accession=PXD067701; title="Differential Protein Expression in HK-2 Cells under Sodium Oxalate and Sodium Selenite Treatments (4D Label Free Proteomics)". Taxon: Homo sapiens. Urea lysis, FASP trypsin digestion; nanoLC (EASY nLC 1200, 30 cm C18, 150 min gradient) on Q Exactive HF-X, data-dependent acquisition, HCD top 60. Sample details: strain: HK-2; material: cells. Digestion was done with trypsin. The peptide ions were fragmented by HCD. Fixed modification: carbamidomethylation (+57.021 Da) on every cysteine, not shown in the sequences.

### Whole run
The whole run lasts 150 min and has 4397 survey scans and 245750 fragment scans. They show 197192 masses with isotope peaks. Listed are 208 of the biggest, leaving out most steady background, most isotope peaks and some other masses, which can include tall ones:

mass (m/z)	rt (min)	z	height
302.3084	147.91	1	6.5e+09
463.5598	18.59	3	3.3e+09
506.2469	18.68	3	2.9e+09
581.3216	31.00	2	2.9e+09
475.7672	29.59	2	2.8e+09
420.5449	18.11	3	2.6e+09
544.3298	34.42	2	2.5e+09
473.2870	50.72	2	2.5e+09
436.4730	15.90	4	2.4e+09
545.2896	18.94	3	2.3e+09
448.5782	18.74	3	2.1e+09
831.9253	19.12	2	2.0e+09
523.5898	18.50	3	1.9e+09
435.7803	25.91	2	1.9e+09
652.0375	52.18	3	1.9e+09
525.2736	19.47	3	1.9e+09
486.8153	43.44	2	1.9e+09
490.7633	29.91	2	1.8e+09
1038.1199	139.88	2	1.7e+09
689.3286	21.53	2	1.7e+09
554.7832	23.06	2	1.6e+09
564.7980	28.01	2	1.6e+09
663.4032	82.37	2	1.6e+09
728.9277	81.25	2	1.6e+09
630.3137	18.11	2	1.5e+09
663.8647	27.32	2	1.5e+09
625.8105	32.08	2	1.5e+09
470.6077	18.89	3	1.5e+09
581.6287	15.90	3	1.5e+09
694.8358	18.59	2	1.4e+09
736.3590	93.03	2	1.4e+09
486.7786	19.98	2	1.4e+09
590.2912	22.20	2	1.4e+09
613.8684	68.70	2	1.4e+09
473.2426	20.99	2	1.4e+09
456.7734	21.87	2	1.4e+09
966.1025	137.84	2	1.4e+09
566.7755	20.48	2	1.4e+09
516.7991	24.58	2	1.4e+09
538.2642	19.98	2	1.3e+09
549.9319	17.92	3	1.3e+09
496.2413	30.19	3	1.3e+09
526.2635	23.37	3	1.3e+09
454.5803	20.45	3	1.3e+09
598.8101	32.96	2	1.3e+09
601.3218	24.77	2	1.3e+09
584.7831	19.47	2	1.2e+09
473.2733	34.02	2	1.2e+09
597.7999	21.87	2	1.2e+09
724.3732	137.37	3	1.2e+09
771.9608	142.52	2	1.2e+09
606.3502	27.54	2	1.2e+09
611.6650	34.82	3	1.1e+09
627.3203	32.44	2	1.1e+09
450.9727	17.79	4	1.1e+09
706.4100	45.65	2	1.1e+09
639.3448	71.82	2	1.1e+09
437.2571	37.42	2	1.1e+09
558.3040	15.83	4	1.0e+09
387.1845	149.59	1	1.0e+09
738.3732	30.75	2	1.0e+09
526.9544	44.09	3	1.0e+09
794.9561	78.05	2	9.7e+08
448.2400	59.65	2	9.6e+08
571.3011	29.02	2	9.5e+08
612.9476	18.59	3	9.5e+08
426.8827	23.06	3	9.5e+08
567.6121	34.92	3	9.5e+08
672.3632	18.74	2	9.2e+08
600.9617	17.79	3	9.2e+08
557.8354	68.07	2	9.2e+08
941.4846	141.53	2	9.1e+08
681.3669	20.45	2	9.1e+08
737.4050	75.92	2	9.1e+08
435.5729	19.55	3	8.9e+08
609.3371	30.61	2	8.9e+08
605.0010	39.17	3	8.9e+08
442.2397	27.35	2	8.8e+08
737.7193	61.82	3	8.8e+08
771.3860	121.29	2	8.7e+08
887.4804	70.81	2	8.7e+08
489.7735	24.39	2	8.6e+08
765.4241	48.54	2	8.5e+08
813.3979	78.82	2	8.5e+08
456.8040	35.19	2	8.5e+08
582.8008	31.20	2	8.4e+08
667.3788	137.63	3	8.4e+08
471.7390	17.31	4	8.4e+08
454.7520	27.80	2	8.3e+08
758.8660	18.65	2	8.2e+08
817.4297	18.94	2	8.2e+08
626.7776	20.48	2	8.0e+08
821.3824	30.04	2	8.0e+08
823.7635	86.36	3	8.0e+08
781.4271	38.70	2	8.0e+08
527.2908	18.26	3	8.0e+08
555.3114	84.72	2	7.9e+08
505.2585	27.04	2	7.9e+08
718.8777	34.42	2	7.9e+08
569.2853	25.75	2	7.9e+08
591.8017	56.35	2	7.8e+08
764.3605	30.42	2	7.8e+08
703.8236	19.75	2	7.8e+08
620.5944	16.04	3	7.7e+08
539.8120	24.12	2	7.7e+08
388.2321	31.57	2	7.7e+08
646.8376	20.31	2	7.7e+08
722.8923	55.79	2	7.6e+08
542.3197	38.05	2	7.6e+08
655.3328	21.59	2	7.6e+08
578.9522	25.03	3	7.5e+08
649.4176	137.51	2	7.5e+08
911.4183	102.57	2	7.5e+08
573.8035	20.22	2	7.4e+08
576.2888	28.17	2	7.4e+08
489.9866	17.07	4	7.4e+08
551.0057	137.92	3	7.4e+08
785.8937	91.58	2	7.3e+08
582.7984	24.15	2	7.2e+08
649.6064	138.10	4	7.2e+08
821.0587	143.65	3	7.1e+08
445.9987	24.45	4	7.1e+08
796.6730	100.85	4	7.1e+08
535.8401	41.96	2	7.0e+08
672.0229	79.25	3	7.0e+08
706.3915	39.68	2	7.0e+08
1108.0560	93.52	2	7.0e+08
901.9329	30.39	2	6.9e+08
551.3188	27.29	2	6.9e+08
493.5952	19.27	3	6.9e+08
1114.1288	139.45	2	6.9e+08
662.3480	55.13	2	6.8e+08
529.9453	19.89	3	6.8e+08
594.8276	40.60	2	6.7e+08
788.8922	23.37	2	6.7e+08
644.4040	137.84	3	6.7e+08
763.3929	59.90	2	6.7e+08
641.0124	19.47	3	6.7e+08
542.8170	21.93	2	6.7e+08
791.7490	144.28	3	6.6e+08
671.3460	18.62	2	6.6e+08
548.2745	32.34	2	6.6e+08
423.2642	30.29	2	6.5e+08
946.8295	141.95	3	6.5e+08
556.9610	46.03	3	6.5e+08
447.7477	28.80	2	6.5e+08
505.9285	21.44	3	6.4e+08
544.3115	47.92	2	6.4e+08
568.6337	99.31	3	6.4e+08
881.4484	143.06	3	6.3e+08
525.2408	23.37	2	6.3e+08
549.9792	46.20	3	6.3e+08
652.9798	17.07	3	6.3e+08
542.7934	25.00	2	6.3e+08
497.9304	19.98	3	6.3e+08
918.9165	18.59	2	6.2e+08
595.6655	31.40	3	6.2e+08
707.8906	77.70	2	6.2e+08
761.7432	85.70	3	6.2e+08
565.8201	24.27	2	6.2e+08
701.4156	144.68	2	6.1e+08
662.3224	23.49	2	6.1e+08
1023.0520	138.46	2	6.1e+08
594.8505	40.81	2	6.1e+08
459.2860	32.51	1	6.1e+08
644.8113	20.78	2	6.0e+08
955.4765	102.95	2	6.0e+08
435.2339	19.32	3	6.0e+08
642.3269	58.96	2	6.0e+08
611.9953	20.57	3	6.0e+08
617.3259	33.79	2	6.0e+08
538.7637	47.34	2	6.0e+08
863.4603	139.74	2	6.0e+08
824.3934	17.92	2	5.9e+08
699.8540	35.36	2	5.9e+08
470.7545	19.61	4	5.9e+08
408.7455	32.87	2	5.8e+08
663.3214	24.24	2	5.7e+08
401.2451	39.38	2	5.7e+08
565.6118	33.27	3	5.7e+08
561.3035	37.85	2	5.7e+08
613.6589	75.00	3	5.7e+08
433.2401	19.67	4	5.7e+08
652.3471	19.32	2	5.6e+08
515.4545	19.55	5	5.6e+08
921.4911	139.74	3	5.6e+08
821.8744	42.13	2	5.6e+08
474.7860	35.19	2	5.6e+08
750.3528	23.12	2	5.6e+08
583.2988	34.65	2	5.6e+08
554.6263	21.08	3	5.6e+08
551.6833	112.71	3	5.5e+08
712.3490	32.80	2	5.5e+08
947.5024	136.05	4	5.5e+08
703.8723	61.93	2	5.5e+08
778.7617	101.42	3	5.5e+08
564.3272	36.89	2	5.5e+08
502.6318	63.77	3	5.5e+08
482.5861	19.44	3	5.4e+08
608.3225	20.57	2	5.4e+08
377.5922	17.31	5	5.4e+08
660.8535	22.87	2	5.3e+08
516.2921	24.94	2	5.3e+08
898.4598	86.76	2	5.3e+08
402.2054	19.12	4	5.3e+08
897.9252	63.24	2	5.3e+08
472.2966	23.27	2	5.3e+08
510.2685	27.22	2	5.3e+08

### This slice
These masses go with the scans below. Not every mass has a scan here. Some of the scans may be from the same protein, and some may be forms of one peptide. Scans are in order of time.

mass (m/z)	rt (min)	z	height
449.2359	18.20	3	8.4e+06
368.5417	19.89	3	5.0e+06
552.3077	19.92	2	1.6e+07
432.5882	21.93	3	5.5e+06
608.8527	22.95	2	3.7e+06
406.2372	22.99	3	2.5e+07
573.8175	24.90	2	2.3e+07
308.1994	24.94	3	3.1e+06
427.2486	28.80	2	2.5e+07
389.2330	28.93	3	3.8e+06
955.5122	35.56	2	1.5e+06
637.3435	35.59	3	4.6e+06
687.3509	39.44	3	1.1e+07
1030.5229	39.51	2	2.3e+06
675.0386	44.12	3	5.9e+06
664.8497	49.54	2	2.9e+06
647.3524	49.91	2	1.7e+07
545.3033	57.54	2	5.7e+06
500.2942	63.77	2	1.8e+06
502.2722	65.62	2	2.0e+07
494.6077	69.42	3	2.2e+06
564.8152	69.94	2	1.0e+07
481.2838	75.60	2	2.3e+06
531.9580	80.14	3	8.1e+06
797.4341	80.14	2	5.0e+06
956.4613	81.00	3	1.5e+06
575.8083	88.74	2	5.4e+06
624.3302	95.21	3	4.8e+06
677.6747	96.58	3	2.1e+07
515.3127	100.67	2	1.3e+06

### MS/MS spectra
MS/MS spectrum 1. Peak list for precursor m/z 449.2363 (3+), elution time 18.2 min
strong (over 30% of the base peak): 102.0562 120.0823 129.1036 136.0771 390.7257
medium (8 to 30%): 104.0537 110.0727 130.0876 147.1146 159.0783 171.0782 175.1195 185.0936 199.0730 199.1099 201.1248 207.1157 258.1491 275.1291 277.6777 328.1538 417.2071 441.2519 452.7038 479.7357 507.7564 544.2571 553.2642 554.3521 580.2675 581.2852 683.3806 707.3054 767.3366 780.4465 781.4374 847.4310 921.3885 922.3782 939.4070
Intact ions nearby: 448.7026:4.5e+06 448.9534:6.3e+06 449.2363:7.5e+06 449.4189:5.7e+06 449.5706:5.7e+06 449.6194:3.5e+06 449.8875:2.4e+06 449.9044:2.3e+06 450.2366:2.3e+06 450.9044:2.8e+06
Match: ESFTTPEGPKPR, good
Source protein: Histone RNA hairpin-binding protein (SLBP, Q14493)
Peak assignments: y1 175.1195, y5 554.3521, y5^2 277.6777, y7 780.4465, y7^2 390.7257, y8^2 441.2519, b2-H2O 199.0730, a1 102.0562, internal TP 199.1099, internal TPE 328.1538, imm. F 120.0823

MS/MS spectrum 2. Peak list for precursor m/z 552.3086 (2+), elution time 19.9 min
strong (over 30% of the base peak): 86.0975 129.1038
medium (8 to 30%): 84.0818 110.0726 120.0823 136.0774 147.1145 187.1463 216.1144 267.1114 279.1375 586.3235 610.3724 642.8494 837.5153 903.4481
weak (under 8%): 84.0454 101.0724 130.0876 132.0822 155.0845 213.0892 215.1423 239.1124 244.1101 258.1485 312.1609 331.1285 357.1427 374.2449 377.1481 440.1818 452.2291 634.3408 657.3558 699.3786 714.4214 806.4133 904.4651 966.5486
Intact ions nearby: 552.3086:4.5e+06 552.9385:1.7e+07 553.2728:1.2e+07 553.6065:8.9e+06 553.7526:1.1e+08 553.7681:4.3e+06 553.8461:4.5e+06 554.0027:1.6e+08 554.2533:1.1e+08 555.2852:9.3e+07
Match: HENLPIPQR, tentative
Source protein: Delta-1-pyrroline-5-carboxylate synthase (ALDH18A1, P54886), if the peptide is right
Peak assignments: y5 610.3724, y8 966.5486, b2 267.1114, a2 239.1124, imm. E-H2O 84.0454, imm. L/I 86.0975, imm. Q 101.0724, imm. H 110.0726

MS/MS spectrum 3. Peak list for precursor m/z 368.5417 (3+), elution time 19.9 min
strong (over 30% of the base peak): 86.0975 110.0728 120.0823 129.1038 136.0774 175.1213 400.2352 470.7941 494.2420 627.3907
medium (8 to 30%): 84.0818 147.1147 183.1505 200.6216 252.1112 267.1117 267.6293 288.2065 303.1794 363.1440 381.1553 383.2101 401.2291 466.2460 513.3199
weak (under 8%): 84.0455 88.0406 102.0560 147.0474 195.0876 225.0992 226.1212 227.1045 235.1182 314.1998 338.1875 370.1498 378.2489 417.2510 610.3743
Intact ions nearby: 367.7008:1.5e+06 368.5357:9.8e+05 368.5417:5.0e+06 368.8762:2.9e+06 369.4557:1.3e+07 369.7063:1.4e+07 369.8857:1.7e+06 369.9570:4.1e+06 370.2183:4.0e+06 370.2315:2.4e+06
Match: HENLPIPQR, firm
Source protein: Delta-1-pyrroline-5-carboxylate synthase (ALDH18A1, P54886)
Peak assignments: y1 175.1213, y2 303.1794, y3 400.2352, y3^2 200.6216, y4 513.3199, y5 610.3743, b2 267.1117, b3 381.1553, b4 494.2420, y3-NH3 383.2101, b3-H2O 363.1440, a4 466.2460, internal PQ 226.1212, imm. E-H2O 84.0455, imm. L/I 86.0975, imm. E 102.0560, imm. H 110.0728

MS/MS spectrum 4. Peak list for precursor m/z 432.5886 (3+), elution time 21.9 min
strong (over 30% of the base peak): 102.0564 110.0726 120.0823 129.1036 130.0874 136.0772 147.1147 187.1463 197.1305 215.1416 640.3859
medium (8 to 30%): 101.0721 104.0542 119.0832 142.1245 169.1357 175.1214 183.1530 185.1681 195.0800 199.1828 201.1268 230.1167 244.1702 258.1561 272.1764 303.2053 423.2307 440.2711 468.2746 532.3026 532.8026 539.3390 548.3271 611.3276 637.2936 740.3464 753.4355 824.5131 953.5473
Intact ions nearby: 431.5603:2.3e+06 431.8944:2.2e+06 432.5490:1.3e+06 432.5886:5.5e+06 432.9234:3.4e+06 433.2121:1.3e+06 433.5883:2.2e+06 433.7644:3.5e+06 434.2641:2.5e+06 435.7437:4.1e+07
Match: LTQEALSIHGVK, firm
Source protein: Delta-1-pyrroline-5-carboxylate synthase (ALDH18A1, P54886)
Peak assignments: y1 147.1147, y3 303.2053, y4 440.2711, y6 640.3859, y8 824.5131, y9 953.5473, b2 215.1416, y1-H2O 129.1036, y1-NH3 130.0874, y9-H2O^2 468.2746, y10-H2O^2 532.3026, y10-NH3^2 532.8026, b2-H2O 197.1305, a2 187.1463, imm. Q 101.0721, imm. E 102.0564, imm. H 110.0726

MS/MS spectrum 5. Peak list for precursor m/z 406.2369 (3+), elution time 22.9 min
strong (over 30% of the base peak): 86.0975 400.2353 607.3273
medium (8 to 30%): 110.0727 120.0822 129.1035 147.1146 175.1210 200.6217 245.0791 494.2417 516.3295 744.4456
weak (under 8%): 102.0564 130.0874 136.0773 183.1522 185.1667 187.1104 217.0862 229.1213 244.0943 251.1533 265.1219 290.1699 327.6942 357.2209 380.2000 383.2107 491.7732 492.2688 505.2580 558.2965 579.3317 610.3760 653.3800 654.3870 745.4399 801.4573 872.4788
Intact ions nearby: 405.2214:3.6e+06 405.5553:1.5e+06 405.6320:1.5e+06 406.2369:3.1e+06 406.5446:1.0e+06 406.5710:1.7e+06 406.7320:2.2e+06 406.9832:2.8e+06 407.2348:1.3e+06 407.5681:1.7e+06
Compared with scan 3, the neutral mass is about 113.09 Da heavier. The peaks in common include scan 3's y1, y3, y3^2 and y5. Moved by the same mass: that scan's b2 to 380.2000 (b3 here), b3 to 494.2417 (b4 here), b4 to 607.3273 (b5 here).
Match: LHENLPIPQR, firm
Source protein: Delta-1-pyrroline-5-carboxylate synthase (ALDH18A1, P54886)
Peak assignments: y1 175.1210, y3 400.2353, y3^2 200.6217, y5 610.3760, b2 251.1533, b3 380.2000, b4 494.2417, b5 607.3273, y3-NH3 383.2107, a5 579.3317, internal EN 244.0943, imm. L/I 86.0975, imm. E 102.0564, imm. H 110.0727

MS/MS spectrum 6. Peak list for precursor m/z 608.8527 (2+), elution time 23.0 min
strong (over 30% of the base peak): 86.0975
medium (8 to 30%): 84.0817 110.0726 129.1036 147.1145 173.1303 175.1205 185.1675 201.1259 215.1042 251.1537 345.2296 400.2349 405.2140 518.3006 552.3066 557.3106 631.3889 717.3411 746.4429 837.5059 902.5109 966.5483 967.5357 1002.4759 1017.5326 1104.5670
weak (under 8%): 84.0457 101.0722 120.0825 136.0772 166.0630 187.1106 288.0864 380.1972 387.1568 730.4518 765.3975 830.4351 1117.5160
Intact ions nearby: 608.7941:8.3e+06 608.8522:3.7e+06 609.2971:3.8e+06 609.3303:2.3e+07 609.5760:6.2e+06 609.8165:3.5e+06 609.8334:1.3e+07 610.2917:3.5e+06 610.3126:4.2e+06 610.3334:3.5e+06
Same neutral mass as scan 5, at another charge and at about the same time. Shared peaks include scan 5's b2, b3, y1 and y3.
Match: LHENLPIPQR, firm
Source protein: Delta-1-pyrroline-5-carboxylate synthase (ALDH18A1, P54886)
Peak assignments: y1 175.1205, y3 400.2349, y7 837.5059, y8 966.5483, y9^2 552.3066, b2 251.1537, b3 380.1972, imm. E-H2O 84.0457, imm. L/I 86.0975, imm. Q 101.0722, imm. H 110.0726

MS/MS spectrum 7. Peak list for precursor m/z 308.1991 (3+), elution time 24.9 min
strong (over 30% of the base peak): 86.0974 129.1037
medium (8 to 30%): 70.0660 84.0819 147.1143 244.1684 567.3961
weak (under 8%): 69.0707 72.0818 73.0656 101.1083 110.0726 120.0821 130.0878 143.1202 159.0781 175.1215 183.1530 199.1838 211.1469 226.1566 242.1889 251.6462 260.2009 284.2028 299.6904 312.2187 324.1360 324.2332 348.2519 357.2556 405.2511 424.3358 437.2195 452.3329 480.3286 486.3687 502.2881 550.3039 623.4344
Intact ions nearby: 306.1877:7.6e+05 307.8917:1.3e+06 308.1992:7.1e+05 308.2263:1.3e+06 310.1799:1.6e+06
Match: IGEHLLLK, firm
Source protein: Mitochondrial outer membrane protein SLC25A46 (SLC25A46, Q96AG3)
Peak assignments: y1 147.1143, y2 260.2009, y4 486.3687, y5 623.4344, y5^2 312.2187, y7^2 405.2511, b4 437.2195, b5 550.3039, y1-H2O 129.1037, y1-NH3 130.0878, y2-H2O 242.1889, a2 143.1202, internal GEH 324.1360, imm. K-NH3 84.0819, imm. L/I 86.0974, imm. K 101.1083, imm. H 110.0726

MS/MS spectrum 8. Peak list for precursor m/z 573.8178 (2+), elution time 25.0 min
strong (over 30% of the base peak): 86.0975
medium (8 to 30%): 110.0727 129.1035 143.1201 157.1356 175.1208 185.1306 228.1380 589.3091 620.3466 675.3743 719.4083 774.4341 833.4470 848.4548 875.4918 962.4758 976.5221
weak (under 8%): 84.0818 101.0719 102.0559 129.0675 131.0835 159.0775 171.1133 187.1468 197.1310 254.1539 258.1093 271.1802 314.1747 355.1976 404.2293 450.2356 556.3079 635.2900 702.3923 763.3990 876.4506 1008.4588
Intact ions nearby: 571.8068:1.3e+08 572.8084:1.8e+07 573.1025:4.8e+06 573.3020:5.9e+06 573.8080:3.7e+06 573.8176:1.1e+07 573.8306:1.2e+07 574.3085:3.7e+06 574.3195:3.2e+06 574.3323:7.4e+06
Match: GLGAEVGISTSR, firm
Source protein: Delta-1-pyrroline-5-carboxylate synthase (ALDH18A1, P54886)
Peak assignments: y1 175.1208, y4 450.2356, y6 620.3466, y7 719.4083, y8 848.4548, y10 976.5221, b2 171.1133, b3 228.1380, y7-NH3 702.3923, a2 143.1201, internal GA-CO 101.0719, internal GA 129.0675, internal GAE 258.1093, imm. L/I 86.0975, imm. E 102.0559

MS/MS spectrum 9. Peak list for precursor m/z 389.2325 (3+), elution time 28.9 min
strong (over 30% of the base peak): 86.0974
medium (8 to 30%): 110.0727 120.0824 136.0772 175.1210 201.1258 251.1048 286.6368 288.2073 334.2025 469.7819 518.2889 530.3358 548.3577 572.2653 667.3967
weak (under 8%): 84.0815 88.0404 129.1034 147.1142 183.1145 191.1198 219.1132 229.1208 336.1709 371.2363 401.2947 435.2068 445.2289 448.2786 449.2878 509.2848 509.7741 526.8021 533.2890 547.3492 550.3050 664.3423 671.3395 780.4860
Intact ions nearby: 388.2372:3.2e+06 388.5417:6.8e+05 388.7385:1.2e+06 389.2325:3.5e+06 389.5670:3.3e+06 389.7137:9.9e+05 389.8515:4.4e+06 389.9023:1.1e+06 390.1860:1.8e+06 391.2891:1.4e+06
Match: LNGTLHELLR, firm
Source protein: Delta-1-pyrroline-5-carboxylate synthase (ALDH18A1, P54886)
Peak assignments: y1 175.1210, y2 288.2073, y3 401.2947, y4 530.3358, y5 667.3967, y5^2 334.2025, y6 780.4860, y8^2 469.7819, y9^2 526.8021, y9-NH3^2 518.2889, imm. L/I 86.0974, imm. H 110.0727

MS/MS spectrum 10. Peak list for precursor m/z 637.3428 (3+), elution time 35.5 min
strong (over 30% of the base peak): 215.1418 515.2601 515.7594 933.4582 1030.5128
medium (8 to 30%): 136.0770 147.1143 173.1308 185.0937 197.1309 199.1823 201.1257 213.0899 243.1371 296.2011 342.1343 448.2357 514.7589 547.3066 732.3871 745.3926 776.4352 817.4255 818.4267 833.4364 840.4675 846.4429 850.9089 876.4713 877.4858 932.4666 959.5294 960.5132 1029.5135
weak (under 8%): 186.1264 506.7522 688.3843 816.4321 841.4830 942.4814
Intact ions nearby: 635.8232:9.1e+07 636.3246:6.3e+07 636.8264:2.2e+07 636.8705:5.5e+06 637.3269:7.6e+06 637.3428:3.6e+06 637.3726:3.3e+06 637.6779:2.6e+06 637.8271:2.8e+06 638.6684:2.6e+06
Match: ETGAPRPPATVTNAVSWR, good
Source protein: AP-1 complex subunit mu-1 (AP1M1, Q9BXS5)
Peak assignments: y3 448.2357, y4 547.3066, y6 732.3871, y7 833.4364, y14^2 776.4352, y16^2 840.4675, b2-H2O 213.0899

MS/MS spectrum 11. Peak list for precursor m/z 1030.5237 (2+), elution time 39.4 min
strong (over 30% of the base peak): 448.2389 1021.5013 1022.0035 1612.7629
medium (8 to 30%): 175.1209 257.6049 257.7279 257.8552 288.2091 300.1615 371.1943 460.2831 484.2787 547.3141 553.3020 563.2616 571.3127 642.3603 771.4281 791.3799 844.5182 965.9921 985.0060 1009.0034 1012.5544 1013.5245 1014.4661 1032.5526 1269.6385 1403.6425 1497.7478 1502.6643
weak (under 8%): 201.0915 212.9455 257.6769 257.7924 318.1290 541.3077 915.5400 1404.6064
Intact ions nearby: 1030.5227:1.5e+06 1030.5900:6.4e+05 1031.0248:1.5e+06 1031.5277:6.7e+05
Match: EAVQLVNTREEVEDLCR, good
Source protein: Delta-1-pyrroline-5-carboxylate synthase (ALDH18A1, P54886)
Peak assignments: y1 175.1209, y3 448.2389, y4 563.2616, y6 791.3799, y16^2 965.9921, b2 201.0915, b3 300.1615, b5 541.3077, b11 1269.6385, b13 1497.7478, b14 1612.7629, y2-NH3 318.1290, y11-NH3 1403.6425, y12-NH3 1502.6643, p-H2O^2 1021.5013, p-NH3^2 1022.0035

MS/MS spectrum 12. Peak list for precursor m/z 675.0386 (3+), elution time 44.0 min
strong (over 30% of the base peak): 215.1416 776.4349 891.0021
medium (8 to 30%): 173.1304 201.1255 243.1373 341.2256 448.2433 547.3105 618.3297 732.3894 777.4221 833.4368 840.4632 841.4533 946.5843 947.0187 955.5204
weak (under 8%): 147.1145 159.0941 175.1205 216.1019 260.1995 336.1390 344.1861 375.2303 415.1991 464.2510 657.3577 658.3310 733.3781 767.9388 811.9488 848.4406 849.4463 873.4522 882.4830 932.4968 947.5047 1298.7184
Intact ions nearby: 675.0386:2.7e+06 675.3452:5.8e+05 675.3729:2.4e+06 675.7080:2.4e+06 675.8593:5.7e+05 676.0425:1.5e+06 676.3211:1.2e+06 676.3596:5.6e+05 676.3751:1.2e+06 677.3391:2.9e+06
Relative to scan 10, this peptide measures about 113.09 Da heavier. Shared peaks include scan 10's y3, y4, y6, y7, y14^2 and y16^2.
Match: LETGAPRPPATVTNAVSWR, firm
Source protein: AP-1 complex subunit mu-1 (AP1M1, Q9BXS5)
Peak assignments: y1 175.1205, y3 448.2433, y4 547.3105, y6 732.3894, y7 833.4368, y8 932.4968, y12 1298.7184, y14^2 776.4349, y15^2 811.9488, y16^2 840.4632, y18^2 955.5204, b2 243.1373, b3 344.1861, y17-NH3^2 882.4830, a2 215.1416, imm. W 159.0941

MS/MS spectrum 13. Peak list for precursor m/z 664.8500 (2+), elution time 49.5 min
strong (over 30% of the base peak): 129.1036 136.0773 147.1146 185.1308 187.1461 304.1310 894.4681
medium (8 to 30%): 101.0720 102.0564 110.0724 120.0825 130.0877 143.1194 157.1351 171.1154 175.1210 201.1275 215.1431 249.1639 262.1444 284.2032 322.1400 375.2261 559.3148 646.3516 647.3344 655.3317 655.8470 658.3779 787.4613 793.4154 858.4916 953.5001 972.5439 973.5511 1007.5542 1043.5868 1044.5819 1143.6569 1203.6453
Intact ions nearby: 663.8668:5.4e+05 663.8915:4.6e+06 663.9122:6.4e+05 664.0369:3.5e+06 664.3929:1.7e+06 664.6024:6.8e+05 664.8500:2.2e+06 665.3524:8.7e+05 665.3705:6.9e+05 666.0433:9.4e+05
Match: ASYLTFSPSEVK, firm
Source protein: Delta-1-pyrroline-5-carboxylate synthase (ALDH18A1, P54886)
Peak assignments: y1 147.1146, y3 375.2261, y5 559.3148, y6 646.3516, y7 793.4154, y8 894.4681, y9 1007.5542, b3 322.1400, y1-H2O 129.1036, y1-NH3 130.0877, b3-H2O 304.1310, p-H2O^2 655.8470, internal LT-CO 187.1461, internal LT 215.1431, imm. E 102.0564, imm. F 120.0825, imm. Y 136.0773

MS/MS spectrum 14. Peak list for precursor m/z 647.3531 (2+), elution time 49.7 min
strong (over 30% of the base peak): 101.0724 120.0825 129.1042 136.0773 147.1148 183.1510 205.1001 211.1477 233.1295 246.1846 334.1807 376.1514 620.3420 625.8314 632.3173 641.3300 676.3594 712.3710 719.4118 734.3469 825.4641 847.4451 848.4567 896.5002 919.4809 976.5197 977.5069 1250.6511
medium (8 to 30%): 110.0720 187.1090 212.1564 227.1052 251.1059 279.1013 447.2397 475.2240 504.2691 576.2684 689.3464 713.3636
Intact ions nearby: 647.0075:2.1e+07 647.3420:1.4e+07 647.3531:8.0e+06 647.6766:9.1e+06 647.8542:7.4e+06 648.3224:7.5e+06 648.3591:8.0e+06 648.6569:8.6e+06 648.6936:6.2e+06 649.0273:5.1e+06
Against scan 8, this peptide measures about 147.07 Da heavier. Shared peaks include scan 8's y6, y7, y8 and y10.
Match: FGLGAEVGISTSR, firm
Source protein: Delta-1-pyrroline-5-carboxylate synthase (ALDH18A1, P54886)
Peak assignments: y6 620.3420, y7 719.4118, y8 848.4567, y9 919.4809, y10 976.5197, b2 205.1001, b8-H2O 713.3636, imm. F 120.0825
Probable co-eluting peptide: LPYDVTPEQALAHEEVK (3+, m/z 647.01): y1 147.1148, b2 211.1477, y2 246.1846, y4 504.2691, y5 641.3300, y6 712.3710, y11 1250.6511

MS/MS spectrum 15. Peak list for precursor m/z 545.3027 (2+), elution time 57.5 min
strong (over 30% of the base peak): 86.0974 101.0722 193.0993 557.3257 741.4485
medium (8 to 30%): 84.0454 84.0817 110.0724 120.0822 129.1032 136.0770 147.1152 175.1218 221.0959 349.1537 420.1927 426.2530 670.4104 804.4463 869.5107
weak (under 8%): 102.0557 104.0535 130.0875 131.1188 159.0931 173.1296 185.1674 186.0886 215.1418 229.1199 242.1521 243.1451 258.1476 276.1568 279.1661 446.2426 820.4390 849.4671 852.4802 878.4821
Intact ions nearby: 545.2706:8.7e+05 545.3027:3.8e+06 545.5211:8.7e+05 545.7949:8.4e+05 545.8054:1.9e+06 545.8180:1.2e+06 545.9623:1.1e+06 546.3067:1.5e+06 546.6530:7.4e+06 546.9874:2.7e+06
Match: GYQALPWVR, firm
Source protein: AP-1 complex subunit mu-1 (AP1M1, Q9BXS5) (or a close relative)
Peak assignments: y1 175.1218, y4 557.3257, y4^2 279.1661, y5 670.4104, y6 741.4485, y7 869.5107, b2 221.0959, b3 349.1537, b4 420.1927, y7-NH3 852.4802, a2 193.0993, imm. Q-NH3 84.0454, imm. L/I 86.0974, imm. Q 101.0722, imm. Y 136.0770, imm. W 159.0931

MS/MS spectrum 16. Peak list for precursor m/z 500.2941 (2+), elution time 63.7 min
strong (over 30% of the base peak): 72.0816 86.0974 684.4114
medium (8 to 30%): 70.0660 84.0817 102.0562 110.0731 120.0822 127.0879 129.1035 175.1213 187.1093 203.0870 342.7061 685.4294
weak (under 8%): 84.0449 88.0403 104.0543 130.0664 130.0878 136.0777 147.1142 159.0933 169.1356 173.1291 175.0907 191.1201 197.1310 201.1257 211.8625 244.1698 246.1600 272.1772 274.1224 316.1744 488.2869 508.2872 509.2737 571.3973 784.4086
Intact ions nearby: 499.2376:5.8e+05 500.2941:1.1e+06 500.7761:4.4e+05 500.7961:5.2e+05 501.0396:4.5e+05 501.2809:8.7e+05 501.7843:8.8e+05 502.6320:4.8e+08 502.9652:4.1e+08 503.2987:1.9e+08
Match: MAIPVLEAR, firm
Source protein: Delta-1-pyrroline-5-carboxylate synthase (ALDH18A1, P54886)
Peak assignments: y1 175.1213, y2 246.1600, y4 488.2869, y6 684.4114, y6^2 342.7061, b2 203.0870, b3 316.1744, a2 175.0907, internal PV-CO 169.1356, internal PV 197.1310, imm. P 70.0660, imm. V 72.0816, imm. E-H2O 84.0449, imm. L/I 86.0974, imm. E 102.0562, imm. M 104.0543

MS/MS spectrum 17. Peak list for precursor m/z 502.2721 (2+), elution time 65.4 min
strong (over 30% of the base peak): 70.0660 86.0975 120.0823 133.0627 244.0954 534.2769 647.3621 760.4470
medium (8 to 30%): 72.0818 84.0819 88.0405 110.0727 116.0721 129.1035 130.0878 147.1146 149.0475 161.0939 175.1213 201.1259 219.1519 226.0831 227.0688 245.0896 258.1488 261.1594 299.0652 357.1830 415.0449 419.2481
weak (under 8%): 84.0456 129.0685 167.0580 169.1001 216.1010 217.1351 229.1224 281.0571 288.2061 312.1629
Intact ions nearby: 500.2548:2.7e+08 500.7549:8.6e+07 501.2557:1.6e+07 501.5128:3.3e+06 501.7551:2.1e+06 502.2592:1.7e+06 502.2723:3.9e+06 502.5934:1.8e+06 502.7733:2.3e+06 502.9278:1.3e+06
Match: DQIIDMLR, firm
Source protein: Delta-1-pyrroline-5-carboxylate synthase (ALDH18A1, P54886)
Peak assignments: y1 175.1213, y2 288.2061, y3 419.2481, y4 534.2769, y5 647.3621, y6 760.4470, b2 244.0954, b3 357.1830, b2-H2O 226.0831, b2-NH3 227.0688, a1 88.0405, a2 216.1010, internal ID-CO 201.1259, internal ID 229.1224, imm. Q-NH3 84.0456, imm. L/I 86.0975

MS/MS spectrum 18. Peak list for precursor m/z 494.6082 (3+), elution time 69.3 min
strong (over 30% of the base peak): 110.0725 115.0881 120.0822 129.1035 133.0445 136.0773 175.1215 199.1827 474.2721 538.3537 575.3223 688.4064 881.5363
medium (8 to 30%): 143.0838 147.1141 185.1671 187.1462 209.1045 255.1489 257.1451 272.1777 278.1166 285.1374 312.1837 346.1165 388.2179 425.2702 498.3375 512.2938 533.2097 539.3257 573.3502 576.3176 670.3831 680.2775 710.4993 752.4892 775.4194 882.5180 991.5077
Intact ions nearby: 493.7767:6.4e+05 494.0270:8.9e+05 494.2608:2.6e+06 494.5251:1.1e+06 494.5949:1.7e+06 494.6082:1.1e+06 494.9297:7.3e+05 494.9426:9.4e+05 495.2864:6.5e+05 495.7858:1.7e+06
Match: AACNALETLLIHR, firm
Source protein: Delta-1-pyrroline-5-carboxylate synthase (ALDH18A1, P54886)
Peak assignments: y1 175.1215, y2 312.1837, y3 425.2702, y4 538.3537, y6 752.4892, y7 881.5363, b2 143.0838, a2 115.0881, imm. H 110.0725, imm. C(cam) 133.0445

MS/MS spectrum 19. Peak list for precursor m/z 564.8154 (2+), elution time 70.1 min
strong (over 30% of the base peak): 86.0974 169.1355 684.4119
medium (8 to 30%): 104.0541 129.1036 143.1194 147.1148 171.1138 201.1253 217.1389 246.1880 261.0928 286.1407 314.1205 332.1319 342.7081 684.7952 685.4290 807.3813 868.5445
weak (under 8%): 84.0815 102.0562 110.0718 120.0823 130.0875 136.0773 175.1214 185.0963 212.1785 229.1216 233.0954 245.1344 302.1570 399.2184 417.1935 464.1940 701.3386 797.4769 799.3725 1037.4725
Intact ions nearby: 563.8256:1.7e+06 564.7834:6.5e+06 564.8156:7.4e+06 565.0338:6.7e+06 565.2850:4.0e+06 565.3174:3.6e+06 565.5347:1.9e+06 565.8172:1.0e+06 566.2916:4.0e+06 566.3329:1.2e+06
Relative to scan 16, this peptide measures about 129.04 Da heavier. The peaks in common include that scan's y1, y6 and y6^2. Moved by the same mass: scan 16's b2 to 332.1319 (b3 here).
Match: EMAIPVLEAR, good
Source protein: Delta-1-pyrroline-5-carboxylate synthase (ALDH18A1, P54886)
Peak assignments: y1 175.1214, y6 684.4119, y6^2 342.7081, y8 868.5445, b2 261.0928, b3 332.1319, b3-H2O 314.1205, a1 102.0562, a2 233.0954, imm. L/I 86.0974, imm. M 104.0541

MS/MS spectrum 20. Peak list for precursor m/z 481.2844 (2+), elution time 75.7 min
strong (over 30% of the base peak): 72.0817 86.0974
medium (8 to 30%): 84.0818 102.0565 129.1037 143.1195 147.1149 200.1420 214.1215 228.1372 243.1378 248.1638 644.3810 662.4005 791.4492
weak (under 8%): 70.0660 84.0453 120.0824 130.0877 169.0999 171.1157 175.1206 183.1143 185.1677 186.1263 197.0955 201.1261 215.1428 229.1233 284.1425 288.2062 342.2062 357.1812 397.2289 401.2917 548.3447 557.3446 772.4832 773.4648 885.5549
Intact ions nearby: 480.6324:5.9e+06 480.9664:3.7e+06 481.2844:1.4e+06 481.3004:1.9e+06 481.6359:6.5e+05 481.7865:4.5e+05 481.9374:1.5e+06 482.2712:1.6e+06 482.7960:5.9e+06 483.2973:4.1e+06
Match: AVFNEILR, fair; alternatively GLENFLLR, speculative
Peak assignments, assuming the first: y1 175.1206, y2 288.2062, y3 401.2917, y5 644.3810, y6 791.4492, b2 171.1157, a2 143.1195, internal EI-CO 215.1428, internal EI 243.1378, internal NEI 357.1812, imm. V 72.0817, imm. E-H2O 84.0453, imm. L/I 86.0974, imm. E 102.0565, imm. F 120.0824

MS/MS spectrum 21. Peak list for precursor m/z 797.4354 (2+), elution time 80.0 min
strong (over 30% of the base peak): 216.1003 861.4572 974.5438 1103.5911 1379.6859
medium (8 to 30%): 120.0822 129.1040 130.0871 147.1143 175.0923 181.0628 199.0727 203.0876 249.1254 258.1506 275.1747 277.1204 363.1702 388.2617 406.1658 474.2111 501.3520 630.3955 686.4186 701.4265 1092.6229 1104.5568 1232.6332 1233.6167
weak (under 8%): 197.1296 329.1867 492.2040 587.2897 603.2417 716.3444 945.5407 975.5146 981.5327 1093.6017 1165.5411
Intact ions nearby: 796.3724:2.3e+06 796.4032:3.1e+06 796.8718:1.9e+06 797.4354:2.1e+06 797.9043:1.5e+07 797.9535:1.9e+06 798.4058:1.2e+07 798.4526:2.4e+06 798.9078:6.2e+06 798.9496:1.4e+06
Match: AMEGIFMKPSELLK, good
Source protein: Stromal cell-derived factor 2 (SDF2, Q99470)
Peak assignments: y1 147.1143, y6 686.4186, y8 945.5407, y9 1092.6229, b2 203.0876, y1-H2O 129.1040, y1-NH3 130.0871, a2 175.0923, imm. F 120.0822
Probable co-eluting peptide: SQFEELCAELLQK (2+, m/z 797.90): b2 216.1003, y2 275.1747, b3 363.1702, y3 388.2617, y6 701.4265, y7 861.4572, y8 974.5438, y9 1103.5911, y10 1232.6332

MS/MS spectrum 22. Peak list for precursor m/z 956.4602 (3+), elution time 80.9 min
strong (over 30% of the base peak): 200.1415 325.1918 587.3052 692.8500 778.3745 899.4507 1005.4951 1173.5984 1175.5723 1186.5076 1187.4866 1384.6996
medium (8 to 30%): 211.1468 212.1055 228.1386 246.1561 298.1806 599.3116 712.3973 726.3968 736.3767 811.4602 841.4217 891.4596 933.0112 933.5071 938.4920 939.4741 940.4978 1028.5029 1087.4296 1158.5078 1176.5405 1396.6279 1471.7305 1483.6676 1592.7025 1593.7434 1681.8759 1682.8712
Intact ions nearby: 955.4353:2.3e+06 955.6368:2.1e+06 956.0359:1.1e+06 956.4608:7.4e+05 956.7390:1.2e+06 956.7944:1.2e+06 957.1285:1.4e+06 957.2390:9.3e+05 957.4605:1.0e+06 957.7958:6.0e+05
Match: GHILCCECGVPISPNPANICVACLR, good
Source protein: 60S ribosomal export protein NMD3 (NMD3, Q96D46)
Peak assignments: y6 778.3745, y7 891.4596, y8 1005.4951, y10 1173.5984, y10^2 587.3052, y12 1384.6996, y12^2 692.8500, y13 1471.7305, y13^2 736.3767, y15 1681.8759, y15^2 841.4217, b9 1087.4296, b10 1186.5076, b12 1396.6279, b13 1483.6676, internal PIS 298.1806, y15 M+1 1682.8712

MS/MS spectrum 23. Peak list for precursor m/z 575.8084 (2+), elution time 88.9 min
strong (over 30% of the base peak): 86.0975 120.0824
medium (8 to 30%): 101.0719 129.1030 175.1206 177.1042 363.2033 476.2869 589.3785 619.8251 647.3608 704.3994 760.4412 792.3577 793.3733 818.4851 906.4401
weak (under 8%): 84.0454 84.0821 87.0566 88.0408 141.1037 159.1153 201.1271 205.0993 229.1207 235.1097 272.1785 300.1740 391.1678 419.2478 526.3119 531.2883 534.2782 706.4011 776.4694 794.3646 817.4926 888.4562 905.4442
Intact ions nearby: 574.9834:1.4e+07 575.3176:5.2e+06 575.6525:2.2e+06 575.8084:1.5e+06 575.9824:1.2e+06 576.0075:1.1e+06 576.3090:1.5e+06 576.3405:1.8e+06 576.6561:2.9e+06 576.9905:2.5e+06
Against scan 17, the neutral mass is about 147.07 Da heavier. Recurring here: scan 17's y1, y3, y4, y5 and y6. Moved by the same mass: scan 17's b2 to 391.1678 (b3 here).
Match: FDQIIDMLR, good
Source protein: Delta-1-pyrroline-5-carboxylate synthase (ALDH18A1, P54886)
Peak assignments: y1 175.1206, y3 419.2478, y4 534.2782, y5 647.3608, y6 760.4412, b3 391.1678, a2 235.1097, internal ID-CO 201.1271, internal ID 229.1207, imm. Q-NH3 84.0454, imm. L/I 86.0975, imm. D 88.0408, imm. Q 101.0719, imm. F 120.0824

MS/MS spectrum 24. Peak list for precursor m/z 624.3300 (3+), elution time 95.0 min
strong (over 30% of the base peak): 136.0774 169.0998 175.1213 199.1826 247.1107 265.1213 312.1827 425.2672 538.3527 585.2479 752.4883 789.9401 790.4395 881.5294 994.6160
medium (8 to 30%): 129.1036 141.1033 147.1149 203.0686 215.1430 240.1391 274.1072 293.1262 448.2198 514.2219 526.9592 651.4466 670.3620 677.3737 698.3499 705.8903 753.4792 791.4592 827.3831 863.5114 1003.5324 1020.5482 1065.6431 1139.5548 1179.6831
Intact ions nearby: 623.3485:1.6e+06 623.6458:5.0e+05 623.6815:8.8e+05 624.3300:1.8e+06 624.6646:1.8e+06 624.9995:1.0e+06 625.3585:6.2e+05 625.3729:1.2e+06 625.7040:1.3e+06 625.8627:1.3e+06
Against scan 18, this peptide measures about 389.17 Da heavier. Shared peaks include that scan's y1, y2, y3, y4, y6 and y7.
Match: EYPAACNALETLLIHR, firm
Source protein: Delta-1-pyrroline-5-carboxylate synthase (ALDH18A1, P54886)
Peak assignments: y1 175.1213, y2 312.1827, y3 425.2672, y4 538.3527, y5 651.4466, y6 752.4883, y7 881.5294, y8 994.6160, y9 1065.6431, y10 1179.6831, y11^2 670.3620, y12^2 705.8903, y14^2 789.9401, y14^3 526.9592, y7-H2O 863.5114, a2 265.1213, internal PA-CO 141.1033, internal PA 169.0998, internal TL 215.1430, internal PAA 240.1391, internal PAACNA 585.2479, imm. Y 136.0774, y14^2 M+1 790.4395

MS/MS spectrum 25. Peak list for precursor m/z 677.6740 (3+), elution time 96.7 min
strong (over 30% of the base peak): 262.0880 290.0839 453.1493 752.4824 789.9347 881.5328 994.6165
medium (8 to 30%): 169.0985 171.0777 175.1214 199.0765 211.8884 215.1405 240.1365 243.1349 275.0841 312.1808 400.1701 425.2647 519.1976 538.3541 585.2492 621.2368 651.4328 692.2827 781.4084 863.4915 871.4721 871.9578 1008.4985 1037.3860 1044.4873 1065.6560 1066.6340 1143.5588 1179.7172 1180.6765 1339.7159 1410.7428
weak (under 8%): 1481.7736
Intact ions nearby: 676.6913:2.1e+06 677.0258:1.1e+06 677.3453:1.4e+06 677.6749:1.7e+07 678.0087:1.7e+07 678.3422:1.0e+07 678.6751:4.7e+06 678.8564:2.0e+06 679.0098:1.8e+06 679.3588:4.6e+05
Relative to scan 24, the neutral mass is about 160.03 Da heavier. Shared peaks include scan 24's y3, y4, y5, y6, y7, y8, y9 and y14^2. Shifted by that mass: that scan's y10 to 1339.7159 (y11 here).
Match: CEYPAACNALETLLIHR, firm
Source protein: Delta-1-pyrroline-5-carboxylate synthase (ALDH18A1, P54886)
Peak assignments: y1 175.1214, y2 312.1808, y3 425.2647, y4 538.3541, y5 651.4328, y6 752.4824, y7 881.5328, y8 994.6165, y9 1065.6560, y10 1179.7172, y11 1339.7159, y12 1410.7428, y13 1481.7736, y14^2 789.9347, y15^2 871.4721, b2 290.0839, b3 453.1493, b5 621.2368, b6 692.2827, b9 1037.3860, y14-NH3^2 781.4084, a2 262.0880, internal PA 169.0985, internal TL 215.1405, internal PAA 240.1365, internal LE 243.1349, internal CN 275.0841, internal PAAC 400.1701, internal PAACNA 585.2492

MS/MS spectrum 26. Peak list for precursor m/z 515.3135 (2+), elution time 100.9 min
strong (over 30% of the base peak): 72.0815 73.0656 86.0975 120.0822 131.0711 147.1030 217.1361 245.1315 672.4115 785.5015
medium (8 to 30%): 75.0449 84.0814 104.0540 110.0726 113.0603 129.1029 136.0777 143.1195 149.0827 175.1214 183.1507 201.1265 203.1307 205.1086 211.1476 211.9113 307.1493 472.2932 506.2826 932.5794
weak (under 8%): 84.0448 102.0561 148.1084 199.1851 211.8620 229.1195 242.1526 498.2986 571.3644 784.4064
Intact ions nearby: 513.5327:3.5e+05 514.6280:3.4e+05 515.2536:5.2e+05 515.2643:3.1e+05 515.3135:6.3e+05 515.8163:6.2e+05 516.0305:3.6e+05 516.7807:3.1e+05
Match: PFITVPLSR, firm
Source protein: Delta-1-pyrroline-5-carboxylate synthase (ALDH18A1, P54886)
Peak assignments: y1 175.1214, y4 472.2932, y5 571.3644, y6 672.4115, y7 785.5015, b2 245.1315, a2 217.1361, internal PL-CO 183.1507, internal TV 201.1265, internal PL 211.1476, imm. V 72.0815, imm. L/I 86.0975, imm. F 120.0822

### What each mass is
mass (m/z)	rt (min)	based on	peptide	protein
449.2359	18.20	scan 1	ESFTTPEGPKPR	SLBP
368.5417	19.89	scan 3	HENLPIPQR	ALDH18A1
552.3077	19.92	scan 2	HENLPIPQR (only a guess)	ALDH18A1, if the peptide is right
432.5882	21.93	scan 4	LTQEALSIHGVK	ALDH18A1
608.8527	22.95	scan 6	LHENLPIPQR	ALDH18A1
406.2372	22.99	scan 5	LHENLPIPQR	ALDH18A1
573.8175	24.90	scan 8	GLGAEVGISTSR	ALDH18A1
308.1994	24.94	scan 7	IGEHLLLK	SLC25A46
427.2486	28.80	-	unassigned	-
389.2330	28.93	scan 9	LNGTLHELLR	ALDH18A1
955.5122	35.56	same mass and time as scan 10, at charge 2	ETGAPRPPATVTNAVSWR	AP1M1
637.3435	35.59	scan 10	ETGAPRPPATVTNAVSWR	AP1M1
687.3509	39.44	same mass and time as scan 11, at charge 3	EAVQLVNTREEVEDLCR	ALDH18A1
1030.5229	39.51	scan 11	EAVQLVNTREEVEDLCR	ALDH18A1
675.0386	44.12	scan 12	LETGAPRPPATVTNAVSWR	AP1M1
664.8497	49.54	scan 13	ASYLTFSPSEVK	ALDH18A1
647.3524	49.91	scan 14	FGLGAEVGISTSR	ALDH18A1
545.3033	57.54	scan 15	GYQALPWVR	AP1M1 (or a close relative)
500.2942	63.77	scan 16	MAIPVLEAR	ALDH18A1
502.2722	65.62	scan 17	DQIIDMLR	ALDH18A1
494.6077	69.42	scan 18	AACNALETLLIHR	ALDH18A1
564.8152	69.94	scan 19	EMAIPVLEAR	ALDH18A1
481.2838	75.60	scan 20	AVFNEILR (uncertain)	-
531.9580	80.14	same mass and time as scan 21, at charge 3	AMEGIFMKPSELLK	SDF2
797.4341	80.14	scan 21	AMEGIFMKPSELLK	SDF2
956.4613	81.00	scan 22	GHILCCECGVPISPNPANICVACLR	NMD3
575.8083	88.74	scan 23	FDQIIDMLR	ALDH18A1
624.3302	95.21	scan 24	EYPAACNALETLLIHR	ALDH18A1
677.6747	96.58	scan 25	CEYPAACNALETLLIHR	ALDH18A1
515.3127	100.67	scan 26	PFITVPLSR	ALDH18A1

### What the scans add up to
- Scans 3, 4, 5, 6, 8, 9, 11, 13, 14, 16, 17, 18, 19, 23, 24, 25 and 26: 16 peptides of Delta-1-pyrroline-5-carboxylate synthase (ALDH18A1, P54886). These scans cover residues 47-55, 150-159, 203-212, 519-547, 606-622, 630-638, 651-662, 733-745 and 783-792 of its 795 residues. Scan 2 may belong here too.
- Scans 10, 12 and 15: 3 peptides of AP-1 complex subunit mu-1 (AP1M1, Q9BXS5). These scans cover residues 142-160 and 402-410 of its 423 residues. 1 of the peptides could also come from a close relative.